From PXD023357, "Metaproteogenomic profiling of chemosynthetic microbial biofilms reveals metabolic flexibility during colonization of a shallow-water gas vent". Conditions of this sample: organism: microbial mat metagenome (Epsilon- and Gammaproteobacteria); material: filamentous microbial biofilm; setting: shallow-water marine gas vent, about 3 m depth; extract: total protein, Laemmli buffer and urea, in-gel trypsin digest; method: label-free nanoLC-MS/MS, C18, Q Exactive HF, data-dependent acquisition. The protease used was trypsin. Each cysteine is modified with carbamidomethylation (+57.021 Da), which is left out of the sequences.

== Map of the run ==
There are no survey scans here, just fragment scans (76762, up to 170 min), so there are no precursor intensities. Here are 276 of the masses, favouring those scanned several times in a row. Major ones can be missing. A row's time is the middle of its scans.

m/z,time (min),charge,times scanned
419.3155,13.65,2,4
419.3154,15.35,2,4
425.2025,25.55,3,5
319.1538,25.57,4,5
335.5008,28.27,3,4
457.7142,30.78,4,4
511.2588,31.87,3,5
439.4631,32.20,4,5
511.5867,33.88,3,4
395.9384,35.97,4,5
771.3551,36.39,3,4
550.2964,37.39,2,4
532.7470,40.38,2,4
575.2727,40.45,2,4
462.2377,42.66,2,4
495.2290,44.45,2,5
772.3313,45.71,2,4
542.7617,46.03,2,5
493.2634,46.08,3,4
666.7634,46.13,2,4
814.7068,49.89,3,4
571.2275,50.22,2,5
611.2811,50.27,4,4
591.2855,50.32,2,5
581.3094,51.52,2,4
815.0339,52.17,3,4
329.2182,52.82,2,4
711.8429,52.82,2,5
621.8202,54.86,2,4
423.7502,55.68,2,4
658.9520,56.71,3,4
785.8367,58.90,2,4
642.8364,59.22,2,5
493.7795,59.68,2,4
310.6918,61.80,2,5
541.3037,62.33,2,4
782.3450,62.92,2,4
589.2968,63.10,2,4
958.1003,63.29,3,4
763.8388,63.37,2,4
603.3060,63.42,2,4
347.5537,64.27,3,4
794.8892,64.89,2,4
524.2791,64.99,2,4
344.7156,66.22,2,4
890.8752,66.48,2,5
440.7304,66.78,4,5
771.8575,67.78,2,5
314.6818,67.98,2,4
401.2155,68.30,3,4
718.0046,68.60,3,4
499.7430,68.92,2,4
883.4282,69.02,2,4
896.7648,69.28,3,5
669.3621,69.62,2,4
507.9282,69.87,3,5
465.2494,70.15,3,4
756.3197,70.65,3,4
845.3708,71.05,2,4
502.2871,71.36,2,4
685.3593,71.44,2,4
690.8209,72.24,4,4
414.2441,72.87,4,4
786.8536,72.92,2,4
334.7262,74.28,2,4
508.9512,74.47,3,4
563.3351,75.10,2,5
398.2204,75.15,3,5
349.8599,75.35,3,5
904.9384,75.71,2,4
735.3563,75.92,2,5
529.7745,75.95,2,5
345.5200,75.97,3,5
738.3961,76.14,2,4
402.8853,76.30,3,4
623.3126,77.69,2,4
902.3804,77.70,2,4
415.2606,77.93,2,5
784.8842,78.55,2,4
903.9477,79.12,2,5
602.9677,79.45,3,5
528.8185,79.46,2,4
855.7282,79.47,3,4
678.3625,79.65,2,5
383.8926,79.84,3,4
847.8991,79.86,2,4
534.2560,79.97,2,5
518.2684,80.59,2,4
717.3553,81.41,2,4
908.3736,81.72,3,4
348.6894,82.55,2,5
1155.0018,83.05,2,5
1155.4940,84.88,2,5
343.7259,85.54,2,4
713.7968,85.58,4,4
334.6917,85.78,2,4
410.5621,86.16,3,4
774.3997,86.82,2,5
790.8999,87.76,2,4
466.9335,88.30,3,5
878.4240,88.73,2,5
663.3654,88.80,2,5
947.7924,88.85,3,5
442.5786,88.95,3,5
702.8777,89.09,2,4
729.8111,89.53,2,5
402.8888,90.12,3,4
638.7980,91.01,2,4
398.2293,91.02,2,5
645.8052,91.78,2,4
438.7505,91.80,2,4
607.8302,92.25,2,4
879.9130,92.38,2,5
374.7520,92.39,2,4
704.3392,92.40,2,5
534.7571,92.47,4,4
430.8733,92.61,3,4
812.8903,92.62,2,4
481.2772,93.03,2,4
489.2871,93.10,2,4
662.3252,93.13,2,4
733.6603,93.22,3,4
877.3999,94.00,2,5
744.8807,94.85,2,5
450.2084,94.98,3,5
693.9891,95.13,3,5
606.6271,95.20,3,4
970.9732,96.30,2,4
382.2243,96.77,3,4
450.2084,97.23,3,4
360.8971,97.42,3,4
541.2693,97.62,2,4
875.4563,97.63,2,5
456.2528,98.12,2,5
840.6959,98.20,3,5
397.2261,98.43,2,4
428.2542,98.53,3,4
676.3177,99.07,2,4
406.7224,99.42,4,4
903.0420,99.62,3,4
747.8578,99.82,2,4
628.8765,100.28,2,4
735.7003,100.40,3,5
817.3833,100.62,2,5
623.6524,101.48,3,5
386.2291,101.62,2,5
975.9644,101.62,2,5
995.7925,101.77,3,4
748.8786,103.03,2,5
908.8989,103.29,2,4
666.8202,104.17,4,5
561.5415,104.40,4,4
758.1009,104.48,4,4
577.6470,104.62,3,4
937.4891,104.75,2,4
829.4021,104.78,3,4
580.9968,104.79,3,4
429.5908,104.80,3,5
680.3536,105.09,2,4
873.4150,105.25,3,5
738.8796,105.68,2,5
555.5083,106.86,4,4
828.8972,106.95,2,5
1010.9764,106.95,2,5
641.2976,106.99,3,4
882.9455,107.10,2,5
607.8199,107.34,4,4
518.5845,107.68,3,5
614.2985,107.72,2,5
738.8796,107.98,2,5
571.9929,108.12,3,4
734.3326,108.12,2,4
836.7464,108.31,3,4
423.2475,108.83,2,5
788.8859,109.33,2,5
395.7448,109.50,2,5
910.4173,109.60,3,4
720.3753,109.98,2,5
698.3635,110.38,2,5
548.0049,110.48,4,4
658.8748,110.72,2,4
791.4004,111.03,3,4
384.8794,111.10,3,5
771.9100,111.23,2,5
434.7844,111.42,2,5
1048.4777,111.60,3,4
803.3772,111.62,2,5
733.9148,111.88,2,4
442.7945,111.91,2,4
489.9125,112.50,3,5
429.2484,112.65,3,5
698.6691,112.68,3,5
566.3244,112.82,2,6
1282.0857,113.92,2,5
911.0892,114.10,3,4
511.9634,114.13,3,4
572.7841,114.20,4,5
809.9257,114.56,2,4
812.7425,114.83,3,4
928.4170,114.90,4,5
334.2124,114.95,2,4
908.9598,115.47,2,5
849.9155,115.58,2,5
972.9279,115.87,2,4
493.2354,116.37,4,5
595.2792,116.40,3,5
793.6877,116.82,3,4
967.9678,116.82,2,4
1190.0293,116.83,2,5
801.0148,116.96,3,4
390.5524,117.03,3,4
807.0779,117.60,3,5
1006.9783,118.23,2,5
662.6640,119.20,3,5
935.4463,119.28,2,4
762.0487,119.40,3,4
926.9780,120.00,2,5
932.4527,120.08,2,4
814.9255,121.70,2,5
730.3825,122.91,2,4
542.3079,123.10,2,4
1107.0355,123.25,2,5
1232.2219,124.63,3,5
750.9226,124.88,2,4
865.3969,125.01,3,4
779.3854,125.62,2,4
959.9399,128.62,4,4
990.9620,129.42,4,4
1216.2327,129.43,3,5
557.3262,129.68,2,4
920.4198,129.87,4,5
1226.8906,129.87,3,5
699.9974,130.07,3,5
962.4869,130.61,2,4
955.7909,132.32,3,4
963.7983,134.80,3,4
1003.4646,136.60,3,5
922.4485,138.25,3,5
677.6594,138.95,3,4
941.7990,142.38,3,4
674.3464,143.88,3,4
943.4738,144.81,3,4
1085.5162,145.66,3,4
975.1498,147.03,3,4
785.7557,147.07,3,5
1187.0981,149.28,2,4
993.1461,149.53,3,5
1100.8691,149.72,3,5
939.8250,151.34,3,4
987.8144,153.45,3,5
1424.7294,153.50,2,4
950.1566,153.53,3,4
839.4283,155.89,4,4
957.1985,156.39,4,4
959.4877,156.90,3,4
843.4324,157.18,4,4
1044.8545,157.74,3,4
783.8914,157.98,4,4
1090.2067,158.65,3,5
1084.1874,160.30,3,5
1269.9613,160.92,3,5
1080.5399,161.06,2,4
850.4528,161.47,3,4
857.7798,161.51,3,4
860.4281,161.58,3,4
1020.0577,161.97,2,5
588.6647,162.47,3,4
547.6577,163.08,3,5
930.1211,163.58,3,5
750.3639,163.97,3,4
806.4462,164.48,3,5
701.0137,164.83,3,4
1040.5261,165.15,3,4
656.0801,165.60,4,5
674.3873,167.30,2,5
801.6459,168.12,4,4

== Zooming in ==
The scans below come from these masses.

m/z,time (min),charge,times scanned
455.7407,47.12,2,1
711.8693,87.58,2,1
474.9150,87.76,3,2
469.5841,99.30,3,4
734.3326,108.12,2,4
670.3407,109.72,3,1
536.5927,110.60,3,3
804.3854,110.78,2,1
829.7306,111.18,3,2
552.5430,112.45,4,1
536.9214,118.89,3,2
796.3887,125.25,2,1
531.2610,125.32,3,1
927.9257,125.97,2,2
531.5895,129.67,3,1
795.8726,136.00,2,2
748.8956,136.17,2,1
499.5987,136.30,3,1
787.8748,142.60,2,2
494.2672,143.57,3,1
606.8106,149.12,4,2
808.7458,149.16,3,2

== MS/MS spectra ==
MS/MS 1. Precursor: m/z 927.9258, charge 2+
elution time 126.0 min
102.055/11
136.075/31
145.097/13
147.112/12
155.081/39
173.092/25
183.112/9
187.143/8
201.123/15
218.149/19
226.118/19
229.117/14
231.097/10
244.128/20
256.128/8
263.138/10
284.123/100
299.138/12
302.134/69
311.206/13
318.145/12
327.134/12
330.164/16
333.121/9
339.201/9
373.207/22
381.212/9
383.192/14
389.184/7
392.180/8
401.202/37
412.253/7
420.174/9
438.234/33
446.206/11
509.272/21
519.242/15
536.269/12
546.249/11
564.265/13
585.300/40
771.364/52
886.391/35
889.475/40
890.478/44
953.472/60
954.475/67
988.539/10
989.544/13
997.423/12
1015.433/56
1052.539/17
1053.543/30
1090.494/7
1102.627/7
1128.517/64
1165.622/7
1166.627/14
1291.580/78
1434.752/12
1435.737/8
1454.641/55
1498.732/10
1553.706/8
Annotation: 147.112 [y1 +K], 218.149 [y2 +A], 381.212 [y3 +Y], 438.234 [y4 +G], 585.300 [y5 +F], 771.364 [y7 +GE], 886.391 [y8 +D], 1015.433 [y9 +E], 1128.517 [y10 +L], 1291.580 [y11 +Y], 1454.641 [y12 +Y], 1553.706 [y13 +V], 173.092 [b2 +AT], 302.134 [b3 +E], 401.202 [b4 +V], 564.265 [b5 +Y], 201.123 [y2-NH3], 997.423 [y9-H2O], 155.081 [b2-H2O], 284.123 [b3-H2O], 383.192 [b4-H2O], 546.249 [b5-H2O], 145.097 [a2], 373.207 [a4], 536.269 [a5], 229.117 [int(EV)], 231.097 [int(TE)], 263.138 [int(VY)], 299.138 [int(YY-CO)], 327.134 [int(YY)], 330.164 [int(TEV)], 392.180 [int(EVY)], 102.055 [imm(E)], 136.075 [imm(Y)]
Interpretation: ATEVYYLEDGEFGYAK
Assignment confidence: 0.99

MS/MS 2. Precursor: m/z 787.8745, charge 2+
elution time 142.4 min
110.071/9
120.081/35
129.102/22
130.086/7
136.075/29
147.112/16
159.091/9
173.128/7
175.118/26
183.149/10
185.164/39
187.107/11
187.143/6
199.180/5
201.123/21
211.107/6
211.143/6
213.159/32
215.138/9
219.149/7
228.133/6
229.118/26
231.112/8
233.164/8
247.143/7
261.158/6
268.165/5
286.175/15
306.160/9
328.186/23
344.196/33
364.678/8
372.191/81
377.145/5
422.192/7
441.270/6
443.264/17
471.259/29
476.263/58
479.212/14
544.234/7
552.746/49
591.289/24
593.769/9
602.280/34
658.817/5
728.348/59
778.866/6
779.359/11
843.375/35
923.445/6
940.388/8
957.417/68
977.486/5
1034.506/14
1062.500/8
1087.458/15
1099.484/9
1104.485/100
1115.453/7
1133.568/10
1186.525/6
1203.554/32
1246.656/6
Annotation: 175.118 [y1 +R], 306.160 [y2 +M], 476.263 [y4 +GL], 591.289 [y5 +D], 728.348 [y6 +H], 364.678 [y6 2+], 843.375 [y7 +D], 422.192 [y7 2+], 957.417 [y8 +N], 479.212 [y8 2+], 1104.485 [y9 +F], 552.746 [y9 2+], 1203.554 [y10 +V], 602.280 [y10 2+], 658.817 [y11 2+ +I], 372.191 [b3 +[Gln->pyro-Glu]-QFI], 471.259 [b4 +V], 1099.484 [b9], 940.388 [y8-NH3], 1087.458 [y9-NH3], 544.234 [y9-NH3 2+], 1186.525 [y10-NH3], 593.769 [y10-NH3 2+], 231.112 [a2], 344.196 [a3], 443.264 [a4], 778.866 [prec-H2O 2+], 779.359 [prec-NH3 2+], 185.164 [int(IV-CO)], 213.159 [int(IV)], 219.149 [int(VF-CO)], 233.164 [int(FI-CO)], 247.143 [int(VF)], 261.158 [int(FI)], 377.145 [int(FND)], 110.071 [imm(H)], 120.081 [imm(F)]
Interpretation: [Gln->pyro-Glu]-QFIVFNDHDGLMR
Assignment confidence: 0.99

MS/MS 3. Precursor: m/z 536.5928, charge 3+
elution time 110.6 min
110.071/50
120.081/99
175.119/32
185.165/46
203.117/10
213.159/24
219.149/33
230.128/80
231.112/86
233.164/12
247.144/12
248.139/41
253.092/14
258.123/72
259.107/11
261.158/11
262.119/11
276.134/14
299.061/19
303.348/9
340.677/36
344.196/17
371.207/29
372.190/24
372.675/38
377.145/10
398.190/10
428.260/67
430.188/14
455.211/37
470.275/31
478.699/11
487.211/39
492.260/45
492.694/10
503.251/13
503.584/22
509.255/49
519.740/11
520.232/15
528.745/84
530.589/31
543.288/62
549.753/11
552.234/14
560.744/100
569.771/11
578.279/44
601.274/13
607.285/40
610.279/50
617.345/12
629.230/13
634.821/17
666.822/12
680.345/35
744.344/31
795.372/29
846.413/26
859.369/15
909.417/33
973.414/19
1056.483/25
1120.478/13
Annotation: 175.119 [y1 +R], 492.260 [y4 +GLM[Oxidation]], 607.285 [y5 +D], 744.344 [y6 +H], 372.675 [y6 2+], 859.369 [y7 +D], 430.188 [y7 2+], 973.414 [y8 +N], 487.211 [y8 2+], 1120.478 [y9 +F], 560.744 [y9 2+], 610.279 [y10 2+ +V], 666.822 [y11 2+ +I], 276.134 [b2 +QF], 428.260 [y4-CH4SO], 543.288 [y5-CH4SO], 680.345 [y6-CH4SO], 340.677 [y6-CH4SO 2+], 795.372 [y7-CH4SO], 398.190 [y7-CH4SO 2+], 909.417 [y8-CH4SO], 455.211 [y8-CH4SO 2+], 478.699 [y8-NH3 2+], 1056.483 [y9-CH4SO], 528.745 [y9-CH4SO 2+], 552.234 [y9-NH3 2+], 578.279 [y10-CH4SO 2+], 601.274 [y10-H2O 2+], 634.821 [y11-CH4SO 2+], 258.123 [b2-H2O], 259.107 [b2-NH3], 371.207 [b3-H2O], 372.190 [b3-NH3], 470.275 [b4-H2O], 617.345 [b5-H2O], 846.413 [b7-H2O], 549.753 [b9-H2O 2+], 248.139 [a2], 530.589 [prec-H2O 3+], 185.165 [int(IV-CO)], 213.159 [int(IV)], 219.149 [int(VF-CO)], 233.164 [int(FI-CO)], 247.144 [int(VF)], 253.092 [int(DH)], 261.158 [int(FI)], 262.119 [int(FN)], 377.145 [int(FND)], 110.071 [imm(H)], 120.081 [imm(F)]
Interpretation: QFIVFNDHDGLM[Oxidation]R
Assignment confidence: 0.99

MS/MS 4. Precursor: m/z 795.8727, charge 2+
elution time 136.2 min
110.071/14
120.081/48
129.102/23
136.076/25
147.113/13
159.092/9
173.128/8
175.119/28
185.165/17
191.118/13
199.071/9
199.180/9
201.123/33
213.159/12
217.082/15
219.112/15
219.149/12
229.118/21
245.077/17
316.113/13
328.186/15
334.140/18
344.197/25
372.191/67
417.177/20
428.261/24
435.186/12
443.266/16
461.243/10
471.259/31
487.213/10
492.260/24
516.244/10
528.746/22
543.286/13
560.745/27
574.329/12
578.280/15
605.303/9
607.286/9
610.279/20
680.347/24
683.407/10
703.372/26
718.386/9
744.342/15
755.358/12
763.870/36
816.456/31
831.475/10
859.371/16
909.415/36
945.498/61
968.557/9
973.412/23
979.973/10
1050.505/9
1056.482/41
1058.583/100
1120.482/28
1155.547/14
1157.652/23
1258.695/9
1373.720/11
Compared with scan 2, the neutral mass is about 16.00 Da heavier. Recurring here: that scan's b3, b4 and y1. Shifted by that mass: that scan's y4 to 492.260, y5 to 607.286, y6 to 744.342, y7 to 859.371, y8 to 973.412.
Annotation: 175.119 [y1 +R], 492.260 [y4 +GLM[Oxidation]], 607.286 [y5 +D], 744.342 [y6 +H], 859.371 [y7 +D], 973.412 [y8 +N], 487.213 [y8 2+], 1120.482 [y9 +F], 560.745 [y9 2+], 610.279 [y10 2+ +V], 372.191 [b3 +[Gln->pyro-Glu]-QFI], 471.259 [b4 +V], 428.261 [y4-CH4SO], 543.286 [y5-CH4SO], 680.347 [y6-CH4SO], 909.415 [y8-CH4SO], 1056.482 [y9-CH4SO], 528.746 [y9-CH4SO 2+], 1155.547 [y10-CH4SO], 578.280 [y10-CH4SO 2+], 344.197 [a3], 443.266 [a4], 763.870 [prec-CH4SO 2+], 110.071 [imm(H)], 120.081 [imm(F)]
Interpretation: [Gln->pyro-Glu]-QFIVFNDHDGLM[Oxidation]R
Assignment confidence: 0.99

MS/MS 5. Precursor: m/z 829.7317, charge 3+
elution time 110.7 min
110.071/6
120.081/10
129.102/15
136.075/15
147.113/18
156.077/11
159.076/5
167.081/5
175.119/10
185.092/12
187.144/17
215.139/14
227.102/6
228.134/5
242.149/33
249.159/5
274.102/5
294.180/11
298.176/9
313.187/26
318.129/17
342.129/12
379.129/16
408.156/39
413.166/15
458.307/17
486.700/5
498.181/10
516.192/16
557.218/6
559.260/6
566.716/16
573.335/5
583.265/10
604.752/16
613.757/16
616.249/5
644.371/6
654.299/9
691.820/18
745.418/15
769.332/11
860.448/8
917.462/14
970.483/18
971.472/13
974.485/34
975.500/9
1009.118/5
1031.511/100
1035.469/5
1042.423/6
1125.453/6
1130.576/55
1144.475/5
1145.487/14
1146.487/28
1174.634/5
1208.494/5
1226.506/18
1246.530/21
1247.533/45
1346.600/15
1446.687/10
Annotation: 175.119 [y1 +R], 458.307 [y4 +VAL], 573.335 [y5 +D], 644.371 [y6 +A], 745.418 [y7 +T], 860.448 [y8 +D], 917.462 [y9 +G], 974.485 [y10 +G], 1031.511 [y11 +G], 1130.576 [y12 +V], 1042.423 [b10], 1125.453 [b11-H2O], 1226.506 [b12-H2O], 613.757 [b12-H2O 2+], 274.102 [int(GDT)], 110.071 [imm(H)]
Interpretation: M[Oxidation]SHNIADAN[Deamidated]ATTIVGGGDTADVALR
Assignment confidence: 0.45
Also possible: M[Oxidation]SHN[Deamidated]IADANATTIVGGGDTADVALR (confidence 0.40)

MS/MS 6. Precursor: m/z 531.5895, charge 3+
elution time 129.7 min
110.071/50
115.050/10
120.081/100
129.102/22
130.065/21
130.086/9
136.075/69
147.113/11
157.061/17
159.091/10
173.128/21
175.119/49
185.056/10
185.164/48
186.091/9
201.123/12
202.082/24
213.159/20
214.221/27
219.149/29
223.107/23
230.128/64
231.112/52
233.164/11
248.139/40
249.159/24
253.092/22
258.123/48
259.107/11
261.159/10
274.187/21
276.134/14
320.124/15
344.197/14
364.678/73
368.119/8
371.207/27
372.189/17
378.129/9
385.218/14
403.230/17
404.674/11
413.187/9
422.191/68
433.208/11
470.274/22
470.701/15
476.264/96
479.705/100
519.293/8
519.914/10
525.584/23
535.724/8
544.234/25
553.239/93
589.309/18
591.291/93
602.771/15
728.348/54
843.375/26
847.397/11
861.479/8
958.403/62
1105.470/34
Against scan 3, the neutral mass is about 15.01 Da lighter. Shared peaks include scan 3's b2 and y1. Shifted by that mass, divided by the ion's charge: scan 3's y8 to 958.403, y8 2+ to 479.705, y9 to 1105.470, y9 2+ to 553.239, y10 2+ to 602.771.
Annotation: 175.119 [y1 +R], 476.264 [y4 +GLM], 591.291 [y5 +D], 728.348 [y6 +H], 364.678 [y6 2+], 843.375 [y7 +D], 422.191 [y7 2+], 958.403 [y8 +N[Deamidated]], 479.705 [y8 2+], 1105.470 [y9 +F], 553.239 [y9 2+], 602.771 [y10 2+ +V], 276.134 [b2 +QF], 413.187 [y7-H2O 2+], 470.701 [y8-H2O 2+], 544.234 [y9-H2O 2+], 258.123 [b2-H2O], 259.107 [b2-NH3], 371.207 [b3-H2O], 372.189 [b3-NH3], 470.274 [b4-H2O], 847.397 [b7-H2O], 248.139 [a2], 525.584 [prec-H2O 3+], 185.164 [int(IV-CO)], 213.159 [int(IV)], 233.164 [int(FI-CO)], 253.092 [int(DH)], 261.159 [int(FI)], 368.119 [int(N[Deamidated]DH)], 378.129 [int(FN[Deamidated]D)], 110.071 [imm(H)], 120.081 [imm(F)]
Interpretation: QFIVFN[Deamidated]DHDGLMR
Assignment confidence: 0.99

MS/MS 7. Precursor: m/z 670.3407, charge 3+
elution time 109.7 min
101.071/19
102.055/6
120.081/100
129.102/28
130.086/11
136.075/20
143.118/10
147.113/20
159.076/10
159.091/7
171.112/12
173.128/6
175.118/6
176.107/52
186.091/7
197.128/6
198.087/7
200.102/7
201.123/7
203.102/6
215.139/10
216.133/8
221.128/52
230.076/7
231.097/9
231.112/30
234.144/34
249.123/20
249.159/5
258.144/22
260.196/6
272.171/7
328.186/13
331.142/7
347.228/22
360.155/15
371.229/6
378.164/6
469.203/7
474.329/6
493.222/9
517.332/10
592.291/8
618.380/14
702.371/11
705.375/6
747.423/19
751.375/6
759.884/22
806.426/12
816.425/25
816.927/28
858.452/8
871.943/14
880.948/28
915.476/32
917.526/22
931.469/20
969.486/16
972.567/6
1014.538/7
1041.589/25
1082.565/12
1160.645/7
Annotation: 147.113 [y1 +K], 234.144 [y2 +S], 347.228 [y3 +L], 517.332 [y5 +GI], 618.380 [y6 +T], 747.423 [y7 +E], 917.526 [y9 +GI], 1160.645 [y11 +DK], 702.371 [y13 2+ +NE], 759.884 [y14 2+ +D], 816.425 [y15 2+ +L], 880.948 [y16 2+ +E], 931.469 [y17 2+ +T], 249.123 [b2 +FT], 378.164 [b3 +E], 129.102 [y1-H2O], 130.086 [y1-NH3], 216.133 [y2-H2O], 751.375 [y14-NH3 2+], 871.943 [y16-H2O 2+], 231.112 [b2-H2O], 360.155 [b3-H2O], 221.128 [a2], 143.118 [int(GI-CO)], 159.076 [int(TG)], 171.112 [int(GI)], 173.128 [int(LS-CO)], 201.123 [int(LS)], 203.102 [int(TE-CO)], 230.076 [int(DN)], 231.097 [int(TE)], 371.229 [int(GILS)], 102.055 [imm(E)], 120.081 [imm(F)], 816.927 [y15 2+ M+1]
Interpretation: FTELDNEDKGIETGILSK
Assignment confidence: 0.99

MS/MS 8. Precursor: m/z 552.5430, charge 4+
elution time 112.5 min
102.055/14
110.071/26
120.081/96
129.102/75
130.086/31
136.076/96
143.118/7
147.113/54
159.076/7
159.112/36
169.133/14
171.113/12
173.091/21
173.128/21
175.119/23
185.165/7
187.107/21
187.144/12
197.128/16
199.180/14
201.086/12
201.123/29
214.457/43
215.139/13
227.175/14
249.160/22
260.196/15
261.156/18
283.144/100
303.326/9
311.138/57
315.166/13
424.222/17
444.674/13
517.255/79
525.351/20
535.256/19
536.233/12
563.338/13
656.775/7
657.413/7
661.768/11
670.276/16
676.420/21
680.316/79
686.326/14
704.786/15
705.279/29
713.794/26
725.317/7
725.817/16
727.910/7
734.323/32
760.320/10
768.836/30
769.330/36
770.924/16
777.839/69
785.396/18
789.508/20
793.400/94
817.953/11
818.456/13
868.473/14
Annotation: none
Interpretation: no reliable match

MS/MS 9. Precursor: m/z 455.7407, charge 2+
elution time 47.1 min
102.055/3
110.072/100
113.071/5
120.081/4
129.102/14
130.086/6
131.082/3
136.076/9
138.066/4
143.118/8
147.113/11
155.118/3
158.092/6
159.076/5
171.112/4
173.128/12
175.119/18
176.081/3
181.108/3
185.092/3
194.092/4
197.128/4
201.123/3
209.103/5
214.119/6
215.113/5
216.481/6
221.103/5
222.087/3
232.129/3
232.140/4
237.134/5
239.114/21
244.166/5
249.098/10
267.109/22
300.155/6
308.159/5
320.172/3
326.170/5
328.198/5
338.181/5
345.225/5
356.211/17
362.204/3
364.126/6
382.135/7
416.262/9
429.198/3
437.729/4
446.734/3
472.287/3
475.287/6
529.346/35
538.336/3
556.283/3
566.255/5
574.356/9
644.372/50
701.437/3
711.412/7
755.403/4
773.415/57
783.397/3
Annotation: 175.119 [y1 +R], 232.140 [y2 +G], 345.225 [y3 +L], 416.262 [y4 +A], 529.346 [y5 +L], 644.372 [y6 +D], 773.415 [y7 +E], 267.109 [b2 +HE], 382.135 [b3 +D], 566.255 [b5 +LA], 158.092 [y1-NH3], 215.113 [y2-NH3], 328.198 [y3-NH3], 755.403 [y7-H2O], 249.098 [b2-H2O], 364.126 [b3-H2O], 239.114 [a2], 446.734 [prec-H2O 2+], 143.118 [int(LG-CO)], 171.112 [int(LG)], 300.155 [int(DLA)], 429.198 [int(EDLA)], 102.055 [imm(E)], 110.072 [imm(H)]
Interpretation: HEDLALGR
Assignment confidence: 0.99

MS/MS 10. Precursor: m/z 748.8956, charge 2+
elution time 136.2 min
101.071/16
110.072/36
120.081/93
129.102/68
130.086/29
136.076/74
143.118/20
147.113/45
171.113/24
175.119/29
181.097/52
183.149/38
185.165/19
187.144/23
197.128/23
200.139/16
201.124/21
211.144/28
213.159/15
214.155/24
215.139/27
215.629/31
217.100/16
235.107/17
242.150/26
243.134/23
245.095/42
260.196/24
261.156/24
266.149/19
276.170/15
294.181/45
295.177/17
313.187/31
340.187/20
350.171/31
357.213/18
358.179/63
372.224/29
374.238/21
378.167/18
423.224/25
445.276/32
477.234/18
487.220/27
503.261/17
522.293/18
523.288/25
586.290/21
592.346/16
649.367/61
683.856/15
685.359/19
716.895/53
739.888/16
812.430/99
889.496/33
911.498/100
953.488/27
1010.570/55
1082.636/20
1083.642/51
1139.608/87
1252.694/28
Annotation: 147.113 [y1 +K], 260.196 [y2 +L], 374.238 [y3 +N], 445.276 [y4 +A], 592.346 [y5 +F], 649.367 [y6 +G], 812.430 [y7 +Y], 911.498 [y8 +V], 1010.570 [y9 +V], 1139.608 [y10 +E], 1252.694 [y11 +L], 245.095 [b2 +M[Oxidation]P], 358.179 [b3 +L], 487.220 [b4 +E], 586.290 [b5 +V], 685.359 [b6 +V], 129.102 [y1-H2O], 130.086 [y1-NH3], 357.213 [y3-NH3], 181.097 [b2-CH4SO], 294.181 [b3-CH4SO], 423.224 [b4-CH4SO], 522.293 [b5-CH4SO], 217.100 [a2], 716.895 [prec-CH4SO 2+], 739.888 [prec-H2O 2+], 183.149 [int(PL-CO)], 211.144 [int(PL)], 215.139 [int(LE-CO)], 243.134 [int(LE)], 340.187 [int(PLE)], 120.081 [imm(F)], 136.076 [imm(Y)]
Interpretation: M[Oxidation]PLEVVYGFANLK
Assignment confidence: 0.50
Also possible: M[Oxidation]PIEVVYGFANLK (confidence 0.50)

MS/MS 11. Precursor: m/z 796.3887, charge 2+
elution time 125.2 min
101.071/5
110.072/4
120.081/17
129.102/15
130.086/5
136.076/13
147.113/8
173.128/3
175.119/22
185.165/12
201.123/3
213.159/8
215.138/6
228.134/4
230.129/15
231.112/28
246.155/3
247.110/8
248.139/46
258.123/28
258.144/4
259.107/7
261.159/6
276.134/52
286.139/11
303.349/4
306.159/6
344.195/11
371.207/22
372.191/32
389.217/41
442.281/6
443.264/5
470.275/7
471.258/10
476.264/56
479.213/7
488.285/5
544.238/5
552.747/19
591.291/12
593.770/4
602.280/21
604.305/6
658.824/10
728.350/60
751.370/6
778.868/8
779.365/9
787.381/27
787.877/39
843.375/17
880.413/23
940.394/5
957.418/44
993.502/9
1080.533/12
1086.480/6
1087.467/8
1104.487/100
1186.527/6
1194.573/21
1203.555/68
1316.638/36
Against scan 6, this peptide measures about 0.98 Da lighter. Recurring here: that scan's b2, y1, y4, y5, y6 and y7. Moved by the same mass, divided by the ion's charge: scan 6's y8 to 957.418, y8 2+ to 479.213, y9 to 1104.487, y9 2+ to 552.747, y10 2+ to 602.280.
Annotation: 175.119 [y1 +R], 306.159 [y2 +M], 476.264 [y4 +GL], 591.291 [y5 +D], 728.350 [y6 +H], 843.375 [y7 +D], 957.418 [y8 +N], 479.213 [y8 2+], 1104.487 [y9 +F], 552.747 [y9 2+], 1203.555 [y10 +V], 602.280 [y10 2+], 1316.638 [y11 +I], 658.824 [y11 2+], 276.134 [b2 +QF], 389.217 [b3 +I], 488.285 [b4 +V], 940.394 [y8-NH3], 1086.480 [y9-H2O], 1087.467 [y9-NH3], 544.238 [y9-NH3 2+], 1186.527 [y10-NH3], 593.770 [y10-NH3 2+], 258.123 [b2-H2O], 259.107 [b2-NH3], 371.207 [b3-H2O], 372.191 [b3-NH3], 470.275 [b4-H2O], 471.258 [b4-NH3], 101.071 [a1], 248.139 [a2], 787.381 [prec-H2O 2+], 787.877 [prec-NH3 2+], 185.165 [int(IV-CO)], 213.159 [int(IV)], 261.159 [int(FI)], 286.139 [int(DGL)], 110.072 [imm(H)], 120.081 [imm(F)]
Interpretation: QFIVFNDHDGLMR
Assignment confidence: 0.99

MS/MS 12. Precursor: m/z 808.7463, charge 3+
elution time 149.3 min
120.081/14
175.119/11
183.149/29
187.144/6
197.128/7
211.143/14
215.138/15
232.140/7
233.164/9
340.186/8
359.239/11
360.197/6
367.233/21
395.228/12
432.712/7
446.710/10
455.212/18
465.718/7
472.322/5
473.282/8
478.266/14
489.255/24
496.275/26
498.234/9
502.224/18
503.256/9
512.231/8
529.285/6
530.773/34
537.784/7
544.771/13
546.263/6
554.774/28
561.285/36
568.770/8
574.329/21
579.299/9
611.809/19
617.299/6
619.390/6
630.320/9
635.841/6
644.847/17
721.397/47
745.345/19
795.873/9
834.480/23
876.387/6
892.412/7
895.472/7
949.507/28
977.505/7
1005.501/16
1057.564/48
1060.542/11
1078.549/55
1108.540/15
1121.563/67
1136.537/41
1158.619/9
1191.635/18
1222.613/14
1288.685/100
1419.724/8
Annotation: none
Interpretation: unknown

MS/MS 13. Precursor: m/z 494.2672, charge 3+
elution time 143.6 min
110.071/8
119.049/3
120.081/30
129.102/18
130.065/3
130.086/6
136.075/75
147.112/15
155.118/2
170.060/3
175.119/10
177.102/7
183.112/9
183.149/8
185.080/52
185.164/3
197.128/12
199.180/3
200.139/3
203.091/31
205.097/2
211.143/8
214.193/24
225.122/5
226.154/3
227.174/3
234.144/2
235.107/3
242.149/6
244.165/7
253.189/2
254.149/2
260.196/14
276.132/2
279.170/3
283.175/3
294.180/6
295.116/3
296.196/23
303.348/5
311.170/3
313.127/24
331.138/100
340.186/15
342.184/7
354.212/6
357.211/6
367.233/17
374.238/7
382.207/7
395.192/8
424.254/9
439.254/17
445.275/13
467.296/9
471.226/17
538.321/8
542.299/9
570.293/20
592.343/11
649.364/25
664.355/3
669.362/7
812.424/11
Annotation: 147.112 [y1 +K], 260.196 [y2 +L], 374.238 [y3 +N], 445.275 [y4 +A], 592.343 [y5 +F], 649.364 [y6 +G], 812.424 [y7 +Y], 342.184 [b3 +MPL], 471.226 [b4 +E], 570.293 [b5 +V], 669.362 [b6 +V], 129.102 [y1-H2O], 130.086 [y1-NH3], 357.211 [y3-NH3], 542.299 [a5], 276.132 [int(GFA)], 340.186 [int(PLE)], 439.254 [int(PLEV)], 538.321 [int(PLEVV)], 120.081 [imm(F)], 136.075 [imm(Y)]
Interpretation: MPLEVVYGFANLK
Assignment confidence: 0.50
Also possible: MPIEVVYGFANLK (confidence 0.50)

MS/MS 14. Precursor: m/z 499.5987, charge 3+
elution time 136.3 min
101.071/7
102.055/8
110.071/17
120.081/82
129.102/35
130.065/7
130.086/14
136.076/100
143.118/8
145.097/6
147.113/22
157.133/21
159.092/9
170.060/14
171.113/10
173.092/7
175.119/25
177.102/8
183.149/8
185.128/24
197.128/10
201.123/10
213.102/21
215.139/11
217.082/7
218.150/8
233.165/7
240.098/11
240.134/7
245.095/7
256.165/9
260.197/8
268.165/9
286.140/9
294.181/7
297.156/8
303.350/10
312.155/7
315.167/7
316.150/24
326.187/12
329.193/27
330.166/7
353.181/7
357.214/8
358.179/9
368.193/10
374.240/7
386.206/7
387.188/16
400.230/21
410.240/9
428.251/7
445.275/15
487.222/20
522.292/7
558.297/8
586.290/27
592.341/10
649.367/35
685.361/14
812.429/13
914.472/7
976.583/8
Annotation: 147.113 [y1 +K], 260.197 [y2 +L], 374.240 [y3 +N], 445.275 [y4 +A], 592.341 [y5 +F], 649.367 [y6 +G], 812.429 [y7 +Y], 245.095 [b2 +M[Oxidation]P], 358.179 [b3 +L], 487.222 [b4 +E], 586.290 [b5 +V], 685.361 [b6 +V], 129.102 [y1-H2O], 130.086 [y1-NH3], 357.214 [y3-NH3], 428.251 [y4-NH3], 294.181 [b3-CH4SO], 522.292 [b5-CH4SO], 558.297 [a5], 102.055 [imm(E)], 120.081 [imm(F)], 136.076 [imm(Y)]
Interpretation: M[Oxidation]PLEVVYGFANLK
Assignment confidence: 0.50
Also possible: M[Oxidation]PIEVVYGFANLK (confidence 0.50)

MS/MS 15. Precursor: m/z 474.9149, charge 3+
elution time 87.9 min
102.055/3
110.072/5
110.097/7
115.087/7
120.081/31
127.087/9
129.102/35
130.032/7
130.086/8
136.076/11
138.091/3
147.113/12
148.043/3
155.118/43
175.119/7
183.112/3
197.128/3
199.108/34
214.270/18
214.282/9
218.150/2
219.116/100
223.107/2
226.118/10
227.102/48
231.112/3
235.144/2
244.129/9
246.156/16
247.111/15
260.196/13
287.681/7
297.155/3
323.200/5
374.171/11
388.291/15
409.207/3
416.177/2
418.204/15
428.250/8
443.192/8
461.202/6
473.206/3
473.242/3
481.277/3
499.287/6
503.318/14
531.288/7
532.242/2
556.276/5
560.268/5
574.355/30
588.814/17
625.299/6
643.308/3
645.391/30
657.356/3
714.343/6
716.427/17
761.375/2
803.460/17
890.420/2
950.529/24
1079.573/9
Annotation: 147.113 [y1 +K], 260.196 [y2 +L], 388.291 [y3 +K], 503.318 [y4 +D], 574.355 [y5 +A], 287.681 [y5 2+], 645.391 [y6 +A], 323.200 [y6 2+], 716.427 [y7 +A], 803.460 [y8 +S], 950.529 [y9 +F], 1079.573 [y10 +E], 588.814 [y11 2+ +P], 247.111 [b2 +M[Oxidation]V], 473.206 [b4 +PE], 129.102 [y1-H2O], 130.086 [y1-NH3], 531.288 [y10-H2O 2+], 183.112 [b2-CH4SO], 409.207 [b4-CH4SO], 556.276 [b5-CH4SO], 643.308 [b6-CH4SO], 714.343 [b7-CH4SO], 219.116 [a2], 197.128 [int(VP)], 199.108 [int(PE-CO)], 227.102 [int(PE)], 244.129 [int(DK)], 374.171 [int(PEF)], 428.250 [int(ADKL)], 461.202 [int(PEFS)], 473.242 [int(VPEF)], 532.242 [int(PEFSA)], 102.055 [imm(E)], 120.081 [imm(F)]
Interpretation: M[Oxidation]VPEFSAAADKLK
Assignment confidence: 0.99

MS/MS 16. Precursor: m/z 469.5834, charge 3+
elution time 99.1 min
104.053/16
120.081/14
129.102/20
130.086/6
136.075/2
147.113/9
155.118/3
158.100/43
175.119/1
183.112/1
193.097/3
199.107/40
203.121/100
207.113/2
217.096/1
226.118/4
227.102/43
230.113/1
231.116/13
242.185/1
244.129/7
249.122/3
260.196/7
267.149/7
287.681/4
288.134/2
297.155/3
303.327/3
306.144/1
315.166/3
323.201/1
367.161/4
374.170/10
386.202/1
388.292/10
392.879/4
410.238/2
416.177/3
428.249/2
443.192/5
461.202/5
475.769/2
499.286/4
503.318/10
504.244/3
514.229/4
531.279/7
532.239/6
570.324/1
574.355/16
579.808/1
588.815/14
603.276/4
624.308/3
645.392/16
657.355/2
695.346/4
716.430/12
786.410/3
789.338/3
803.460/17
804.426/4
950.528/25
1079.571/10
Against scan 15, the neutral mass is about 15.99 Da lighter. The peaks in common include that scan's y5 2+, y6, y6 2+, y7, y8, y9, y10 and y11 2+. Moved by the same mass: scan 15's b2 to 231.116.
Annotation: 147.113 [y1 +K], 260.196 [y2 +L], 388.292 [y3 +K], 503.318 [y4 +D], 574.355 [y5 +A], 287.681 [y5 2+], 645.392 [y6 +A], 323.201 [y6 2+], 716.430 [y7 +A], 803.460 [y8 +S], 950.528 [y9 +F], 475.769 [y9 2+], 1079.571 [y10 +E], 588.815 [y11 2+ +P], 392.879 [y11 3+], 231.116 [b2 +MV], 129.102 [y1-H2O], 130.086 [y1-NH3], 242.185 [y2-H2O], 531.279 [y10-H2O 2+], 579.808 [y11-H2O 2+], 203.121 [a2], 199.107 [int(PE-CO)], 227.102 [int(PE)], 230.113 [int(SAA)], 244.129 [int(DK)], 288.134 [int(FSA-H2O)], 306.144 [int(FSA)], 315.166 [int(ADK)], 374.170 [int(PEF)], 386.202 [int(AADK)], 428.249 [int(ADKL)], 461.202 [int(PEFS)], 532.239 [int(PEFSA)], 603.276 [int(PEFSAA)], 104.053 [imm(M)], 120.081 [imm(F)]
Interpretation: MVPEFSAAADKLK
Assignment confidence: 0.99

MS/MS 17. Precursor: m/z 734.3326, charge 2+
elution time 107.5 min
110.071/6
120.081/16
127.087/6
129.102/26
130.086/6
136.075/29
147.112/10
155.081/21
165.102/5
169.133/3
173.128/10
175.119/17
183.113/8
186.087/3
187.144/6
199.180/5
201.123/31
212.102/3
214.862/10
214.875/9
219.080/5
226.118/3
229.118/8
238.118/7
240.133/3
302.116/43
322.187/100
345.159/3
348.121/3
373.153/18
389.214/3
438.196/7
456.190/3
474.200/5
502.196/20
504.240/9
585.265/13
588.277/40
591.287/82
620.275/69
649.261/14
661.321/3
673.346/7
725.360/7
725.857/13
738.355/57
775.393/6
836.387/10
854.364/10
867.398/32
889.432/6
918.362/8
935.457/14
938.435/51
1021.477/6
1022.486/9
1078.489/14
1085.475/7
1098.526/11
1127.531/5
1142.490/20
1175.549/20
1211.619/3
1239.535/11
Annotation: 175.119 [y1 +R], 322.187 [y2 +F], 591.287 [y5 +PGD], 738.355 [y6 +F], 867.398 [y7 +E], 938.435 [y8 +A], 1085.475 [y9 +M[Oxidation]], 1142.490 [y10 +G], 1239.535 [y11 +P], 620.275 [y11 2+], 229.118 [b2 +EV], 1021.477 [y9-CH4SO], 1078.489 [y10-CH4SO], 1175.549 [y11-CH4SO], 588.277 [y11-CH4SO 2+], 201.123 [a2], 127.087 [int(PG-CO)], 155.081 [int(PG)], 219.080 [int(M[Oxidation]A)], 302.116 [int(PGM[Oxidation])], 348.121 [int(M[Oxidation]AE)], 373.153 [int(PGM[Oxidation]A)], 502.196 [int(PGM[Oxidation]AE)], 649.261 [int(PGM[Oxidation]AEF)], 120.081 [imm(F)]
Interpretation: EVPGM[Oxidation]AEFPGDFR
Assignment confidence: 0.99

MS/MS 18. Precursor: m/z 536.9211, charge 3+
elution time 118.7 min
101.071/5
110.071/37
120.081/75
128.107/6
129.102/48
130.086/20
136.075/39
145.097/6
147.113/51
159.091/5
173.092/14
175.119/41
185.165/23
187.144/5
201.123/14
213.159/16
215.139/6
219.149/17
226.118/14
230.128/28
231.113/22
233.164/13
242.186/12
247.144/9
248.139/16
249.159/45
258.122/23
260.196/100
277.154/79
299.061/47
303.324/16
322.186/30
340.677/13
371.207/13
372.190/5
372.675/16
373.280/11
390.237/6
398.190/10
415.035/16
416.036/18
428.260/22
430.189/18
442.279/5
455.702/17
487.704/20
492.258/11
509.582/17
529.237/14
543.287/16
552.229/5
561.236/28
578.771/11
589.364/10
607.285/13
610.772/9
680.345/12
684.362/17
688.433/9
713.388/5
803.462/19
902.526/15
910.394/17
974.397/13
Compared with scan 3, the neutral mass is about 0.98 Da heavier. The peaks in common include that scan's y1, y4, y5, y6 2+ and y7 2+. Moved by the same mass, divided by the ion's charge: that scan's y8 to 974.397, y8 2+ to 487.704, y9 2+ to 561.236, y10 2+ to 610.772.
Annotation: 175.119 [y1 +R], 492.258 [y4 +GLM[Oxidation]], 607.285 [y5 +D], 372.675 [y6 2+ +H], 430.189 [y7 2+ +D], 974.397 [y8 +N[Deamidated]], 487.704 [y8 2+], 561.236 [y9 2+ +F], 610.772 [y10 2+ +V], 428.260 [y4-CH4SO], 543.287 [y5-CH4SO], 680.345 [y6-CH4SO], 340.677 [y6-CH4SO 2+], 398.190 [y7-CH4SO 2+], 910.394 [y8-CH4SO], 455.702 [y8-CH4SO 2+], 529.237 [y9-CH4SO 2+], 552.229 [y9-H2O 2+], 578.771 [y10-CH4SO 2+], 258.122 [b2-H2O], 371.207 [b3-H2O], 372.190 [b3-NH3], 101.071 [a1], 248.139 [a2], 110.071 [imm(H)], 120.081 [imm(F)]
Interpretation: QFIVFN[Deamidated]DHDGLM[Oxidation]R
Assignment confidence: 0.99

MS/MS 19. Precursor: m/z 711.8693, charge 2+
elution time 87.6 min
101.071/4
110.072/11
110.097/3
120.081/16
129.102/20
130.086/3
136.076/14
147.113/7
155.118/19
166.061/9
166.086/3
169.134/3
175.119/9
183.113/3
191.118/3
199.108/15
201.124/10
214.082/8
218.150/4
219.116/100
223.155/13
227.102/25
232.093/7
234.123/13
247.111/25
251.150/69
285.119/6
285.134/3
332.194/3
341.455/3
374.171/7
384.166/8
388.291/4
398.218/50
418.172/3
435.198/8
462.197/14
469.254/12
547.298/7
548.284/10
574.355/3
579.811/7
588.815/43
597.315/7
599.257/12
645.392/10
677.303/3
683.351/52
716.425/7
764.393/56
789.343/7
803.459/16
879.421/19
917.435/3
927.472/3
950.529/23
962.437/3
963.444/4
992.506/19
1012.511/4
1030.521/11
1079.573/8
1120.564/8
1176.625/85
Same neutral mass as scan 15, in a different charge state and at about the same time. Recurring here: that scan's y3, y5, y6, y7, y8, y9, y10 and y11 2+.
Annotation: 147.113 [y1 +K], 388.291 [y3 +KL], 574.355 [y5 +AD], 645.392 [y6 +A], 716.425 [y7 +A], 803.459 [y8 +S], 950.529 [y9 +F], 1079.573 [y10 +E], 1176.625 [y11 +P], 588.815 [y11 2+], 247.111 [b2 +M[Oxidation]V], 129.102 [y1-H2O], 130.086 [y1-NH3], 579.811 [y11-H2O 2+], 183.113 [b2-CH4SO], 219.116 [a2], 374.171 [int(PEF)], 120.081 [imm(F)]
Interpretation: M[Oxidation]VPEFSAAADKLK
Assignment confidence: 0.99

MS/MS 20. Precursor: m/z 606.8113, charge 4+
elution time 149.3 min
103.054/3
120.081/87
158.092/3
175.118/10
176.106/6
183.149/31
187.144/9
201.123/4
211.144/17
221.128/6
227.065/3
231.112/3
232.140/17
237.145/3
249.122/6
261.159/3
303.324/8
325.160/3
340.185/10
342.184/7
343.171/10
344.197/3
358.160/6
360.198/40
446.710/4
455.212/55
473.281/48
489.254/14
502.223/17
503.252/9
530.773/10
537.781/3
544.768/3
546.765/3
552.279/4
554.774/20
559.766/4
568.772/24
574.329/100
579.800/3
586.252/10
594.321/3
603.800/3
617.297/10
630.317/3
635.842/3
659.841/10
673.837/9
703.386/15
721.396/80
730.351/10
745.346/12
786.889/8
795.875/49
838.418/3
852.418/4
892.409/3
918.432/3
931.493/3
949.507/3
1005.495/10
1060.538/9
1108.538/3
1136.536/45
Annotation: none
Interpretation: no peptide assigned

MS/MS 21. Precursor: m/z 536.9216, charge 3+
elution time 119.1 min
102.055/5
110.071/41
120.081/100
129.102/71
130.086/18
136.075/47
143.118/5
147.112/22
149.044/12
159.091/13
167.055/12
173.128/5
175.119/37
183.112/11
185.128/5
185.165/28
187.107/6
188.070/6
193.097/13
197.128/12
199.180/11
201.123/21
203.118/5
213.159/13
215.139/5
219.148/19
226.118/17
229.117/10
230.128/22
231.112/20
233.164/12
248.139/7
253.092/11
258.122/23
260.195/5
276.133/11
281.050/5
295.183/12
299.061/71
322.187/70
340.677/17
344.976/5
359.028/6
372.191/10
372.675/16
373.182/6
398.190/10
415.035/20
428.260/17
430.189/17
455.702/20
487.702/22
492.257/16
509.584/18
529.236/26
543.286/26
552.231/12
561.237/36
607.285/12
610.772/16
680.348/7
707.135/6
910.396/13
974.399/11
The same precursor as scan 18 and at about the same time. Recurring here: scan 18's y4, y5, y6 2+, y7 2+, y8, y8 2+, y9 2+ and y10 2+.
Annotation: 175.119 [y1 +R], 492.257 [y4 +GLM[Oxidation]], 607.285 [y5 +D], 372.675 [y6 2+ +H], 430.189 [y7 2+ +D], 974.399 [y8 +N[Deamidated]], 487.702 [y8 2+], 561.237 [y9 2+ +F], 610.772 [y10 2+ +V], 276.133 [b2 +QF], 428.260 [y4-CH4SO], 543.286 [y5-CH4SO], 680.348 [y6-CH4SO], 340.677 [y6-CH4SO 2+], 398.190 [y7-CH4SO 2+], 910.396 [y8-CH4SO], 455.702 [y8-CH4SO 2+], 529.236 [y9-CH4SO 2+], 552.231 [y9-H2O 2+], 258.122 [b2-H2O], 372.191 [b3-NH3], 248.139 [a2], 110.071 [imm(H)], 120.081 [imm(F)]
Interpretation: QFIVFN[Deamidated]DHDGLM[Oxidation]R
Assignment confidence: 0.99

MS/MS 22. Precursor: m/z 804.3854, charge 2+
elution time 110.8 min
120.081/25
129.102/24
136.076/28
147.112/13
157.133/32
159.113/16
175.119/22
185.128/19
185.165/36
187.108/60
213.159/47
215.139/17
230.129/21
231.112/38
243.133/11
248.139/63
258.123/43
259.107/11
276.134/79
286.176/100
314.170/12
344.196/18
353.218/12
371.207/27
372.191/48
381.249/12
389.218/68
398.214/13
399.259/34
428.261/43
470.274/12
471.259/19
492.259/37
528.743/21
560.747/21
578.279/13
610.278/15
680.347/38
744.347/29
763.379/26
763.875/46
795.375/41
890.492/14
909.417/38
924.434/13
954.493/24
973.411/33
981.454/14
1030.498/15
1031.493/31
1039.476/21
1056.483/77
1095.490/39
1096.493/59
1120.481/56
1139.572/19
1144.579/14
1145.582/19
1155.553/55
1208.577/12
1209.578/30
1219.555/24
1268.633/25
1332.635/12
Same neutral mass as scan 3, at another charge and at about the same time. Recurring here: scan 3's b2, y1, y4, y6, y8, y9, y9 2+ and y10 2+.
Annotation: 175.119 [y1 +R], 492.259 [y4 +GLM[Oxidation]], 744.347 [y6 +HD], 973.411 [y8 +ND], 1120.481 [y9 +F], 560.747 [y9 2+], 1219.555 [y10 +V], 610.278 [y10 2+], 1332.635 [y11 +I], 276.134 [b2 +QF], 389.218 [b3 +I], 428.261 [y4-CH4SO], 680.347 [y6-CH4SO], 909.417 [y8-CH4SO], 1056.483 [y9-CH4SO], 528.743 [y9-CH4SO 2+], 1155.553 [y10-CH4SO], 578.279 [y10-CH4SO 2+], 1268.633 [y11-CH4SO], 258.123 [b2-H2O], 259.107 [b2-NH3], 371.207 [b3-H2O], 372.191 [b3-NH3], 470.274 [b4-H2O], 471.259 [b4-NH3], 248.139 [a2], 795.375 [prec-H2O 2+], 120.081 [imm(F)]
Interpretation: QFIVFNDHDGLM[Oxidation]R
Assignment confidence: 0.99

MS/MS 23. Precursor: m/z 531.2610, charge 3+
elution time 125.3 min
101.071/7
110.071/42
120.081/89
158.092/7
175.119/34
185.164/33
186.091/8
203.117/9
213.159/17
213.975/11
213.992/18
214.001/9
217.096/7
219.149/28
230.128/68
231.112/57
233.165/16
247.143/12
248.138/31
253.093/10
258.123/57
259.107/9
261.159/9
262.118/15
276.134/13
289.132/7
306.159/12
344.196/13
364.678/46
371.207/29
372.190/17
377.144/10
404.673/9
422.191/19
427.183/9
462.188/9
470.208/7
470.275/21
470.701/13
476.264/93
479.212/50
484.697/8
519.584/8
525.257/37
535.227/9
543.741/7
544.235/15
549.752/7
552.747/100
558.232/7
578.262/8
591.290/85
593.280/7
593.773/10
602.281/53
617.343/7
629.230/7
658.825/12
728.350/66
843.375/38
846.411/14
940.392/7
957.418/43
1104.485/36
Same neutral mass as scan 11, at another charge and at about the same time. Shared peaks include that scan's y6, y7, y8, y8 2+, y9, y9 2+, y10 2+ and y11 2+.
Annotation: 175.119 [y1 +R], 306.159 [y2 +M], 476.264 [y4 +GL], 591.290 [y5 +D], 728.350 [y6 +H], 364.678 [y6 2+], 843.375 [y7 +D], 422.191 [y7 2+], 957.418 [y8 +N], 479.212 [y8 2+], 1104.485 [y9 +F], 552.747 [y9 2+], 602.281 [y10 2+ +V], 658.825 [y11 2+ +I], 276.134 [b2 +QF], 158.092 [y1-NH3], 289.132 [y2-NH3], 940.392 [y8-NH3], 470.208 [y8-H2O 2+], 470.701 [y8-NH3 2+], 543.741 [y9-H2O 2+], 544.235 [y9-NH3 2+], 593.280 [y10-H2O 2+], 593.773 [y10-NH3 2+], 258.123 [b2-H2O], 259.107 [b2-NH3], 371.207 [b3-H2O], 372.190 [b3-NH3], 470.275 [b4-H2O], 617.343 [b5-H2O], 846.411 [b7-H2O], 549.752 [b9-H2O 2+], 578.262 [b10-H2O 2+], 101.071 [a1], 248.138 [a2], 525.257 [prec-H2O 3+], 185.164 [int(IV-CO)], 213.159 [int(IV)], 219.149 [int(VF-CO)], 233.165 [int(FI-CO)], 247.143 [int(VF)], 253.093 [int(DH)], 261.159 [int(FI)], 262.118 [int(FN)], 377.144 [int(FND)], 110.071 [imm(H)], 120.081 [imm(F)]
Interpretation: QFIVFNDHDGLMR
Assignment confidence: 0.99

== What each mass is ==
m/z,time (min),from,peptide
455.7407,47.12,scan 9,HEDLALGR
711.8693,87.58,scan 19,M[Oxidation]VPEFSAAADKLK
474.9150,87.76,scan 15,M[Oxidation]VPEFSAAADKLK
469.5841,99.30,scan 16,MVPEFSAAADKLK
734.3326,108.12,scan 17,EVPGM[Oxidation]AEFPGDFR
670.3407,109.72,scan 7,FTELDNEDKGIETGILSK
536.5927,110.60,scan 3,QFIVFNDHDGLM[Oxidation]R
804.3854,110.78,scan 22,QFIVFNDHDGLM[Oxidation]R
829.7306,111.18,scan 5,M[Oxidation]SHNIADAN[Deamidated]ATTIVGGGDTADVALR (only a guess)
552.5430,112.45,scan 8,no label
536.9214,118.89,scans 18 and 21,QFIVFN[Deamidated]DHDGLM[Oxidation]R
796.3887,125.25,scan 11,QFIVFNDHDGLMR
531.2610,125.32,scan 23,QFIVFNDHDGLMR
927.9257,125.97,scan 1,ATEVYYLEDGEFGYAK
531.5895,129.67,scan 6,QFIVFN[Deamidated]DHDGLMR
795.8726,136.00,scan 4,[Gln->pyro-Glu]-QFIVFNDHDGLM[Oxidation]R
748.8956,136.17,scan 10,M[Oxidation]PLEVVYGFANLK (I or L uncertain)
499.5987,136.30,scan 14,M[Oxidation]PLEVVYGFANLK (I or L uncertain)
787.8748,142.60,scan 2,[Gln->pyro-Glu]-QFIVFNDHDGLMR
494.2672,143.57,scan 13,MPLEVVYGFANLK (I or L uncertain)
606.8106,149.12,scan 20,no label
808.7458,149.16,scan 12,no label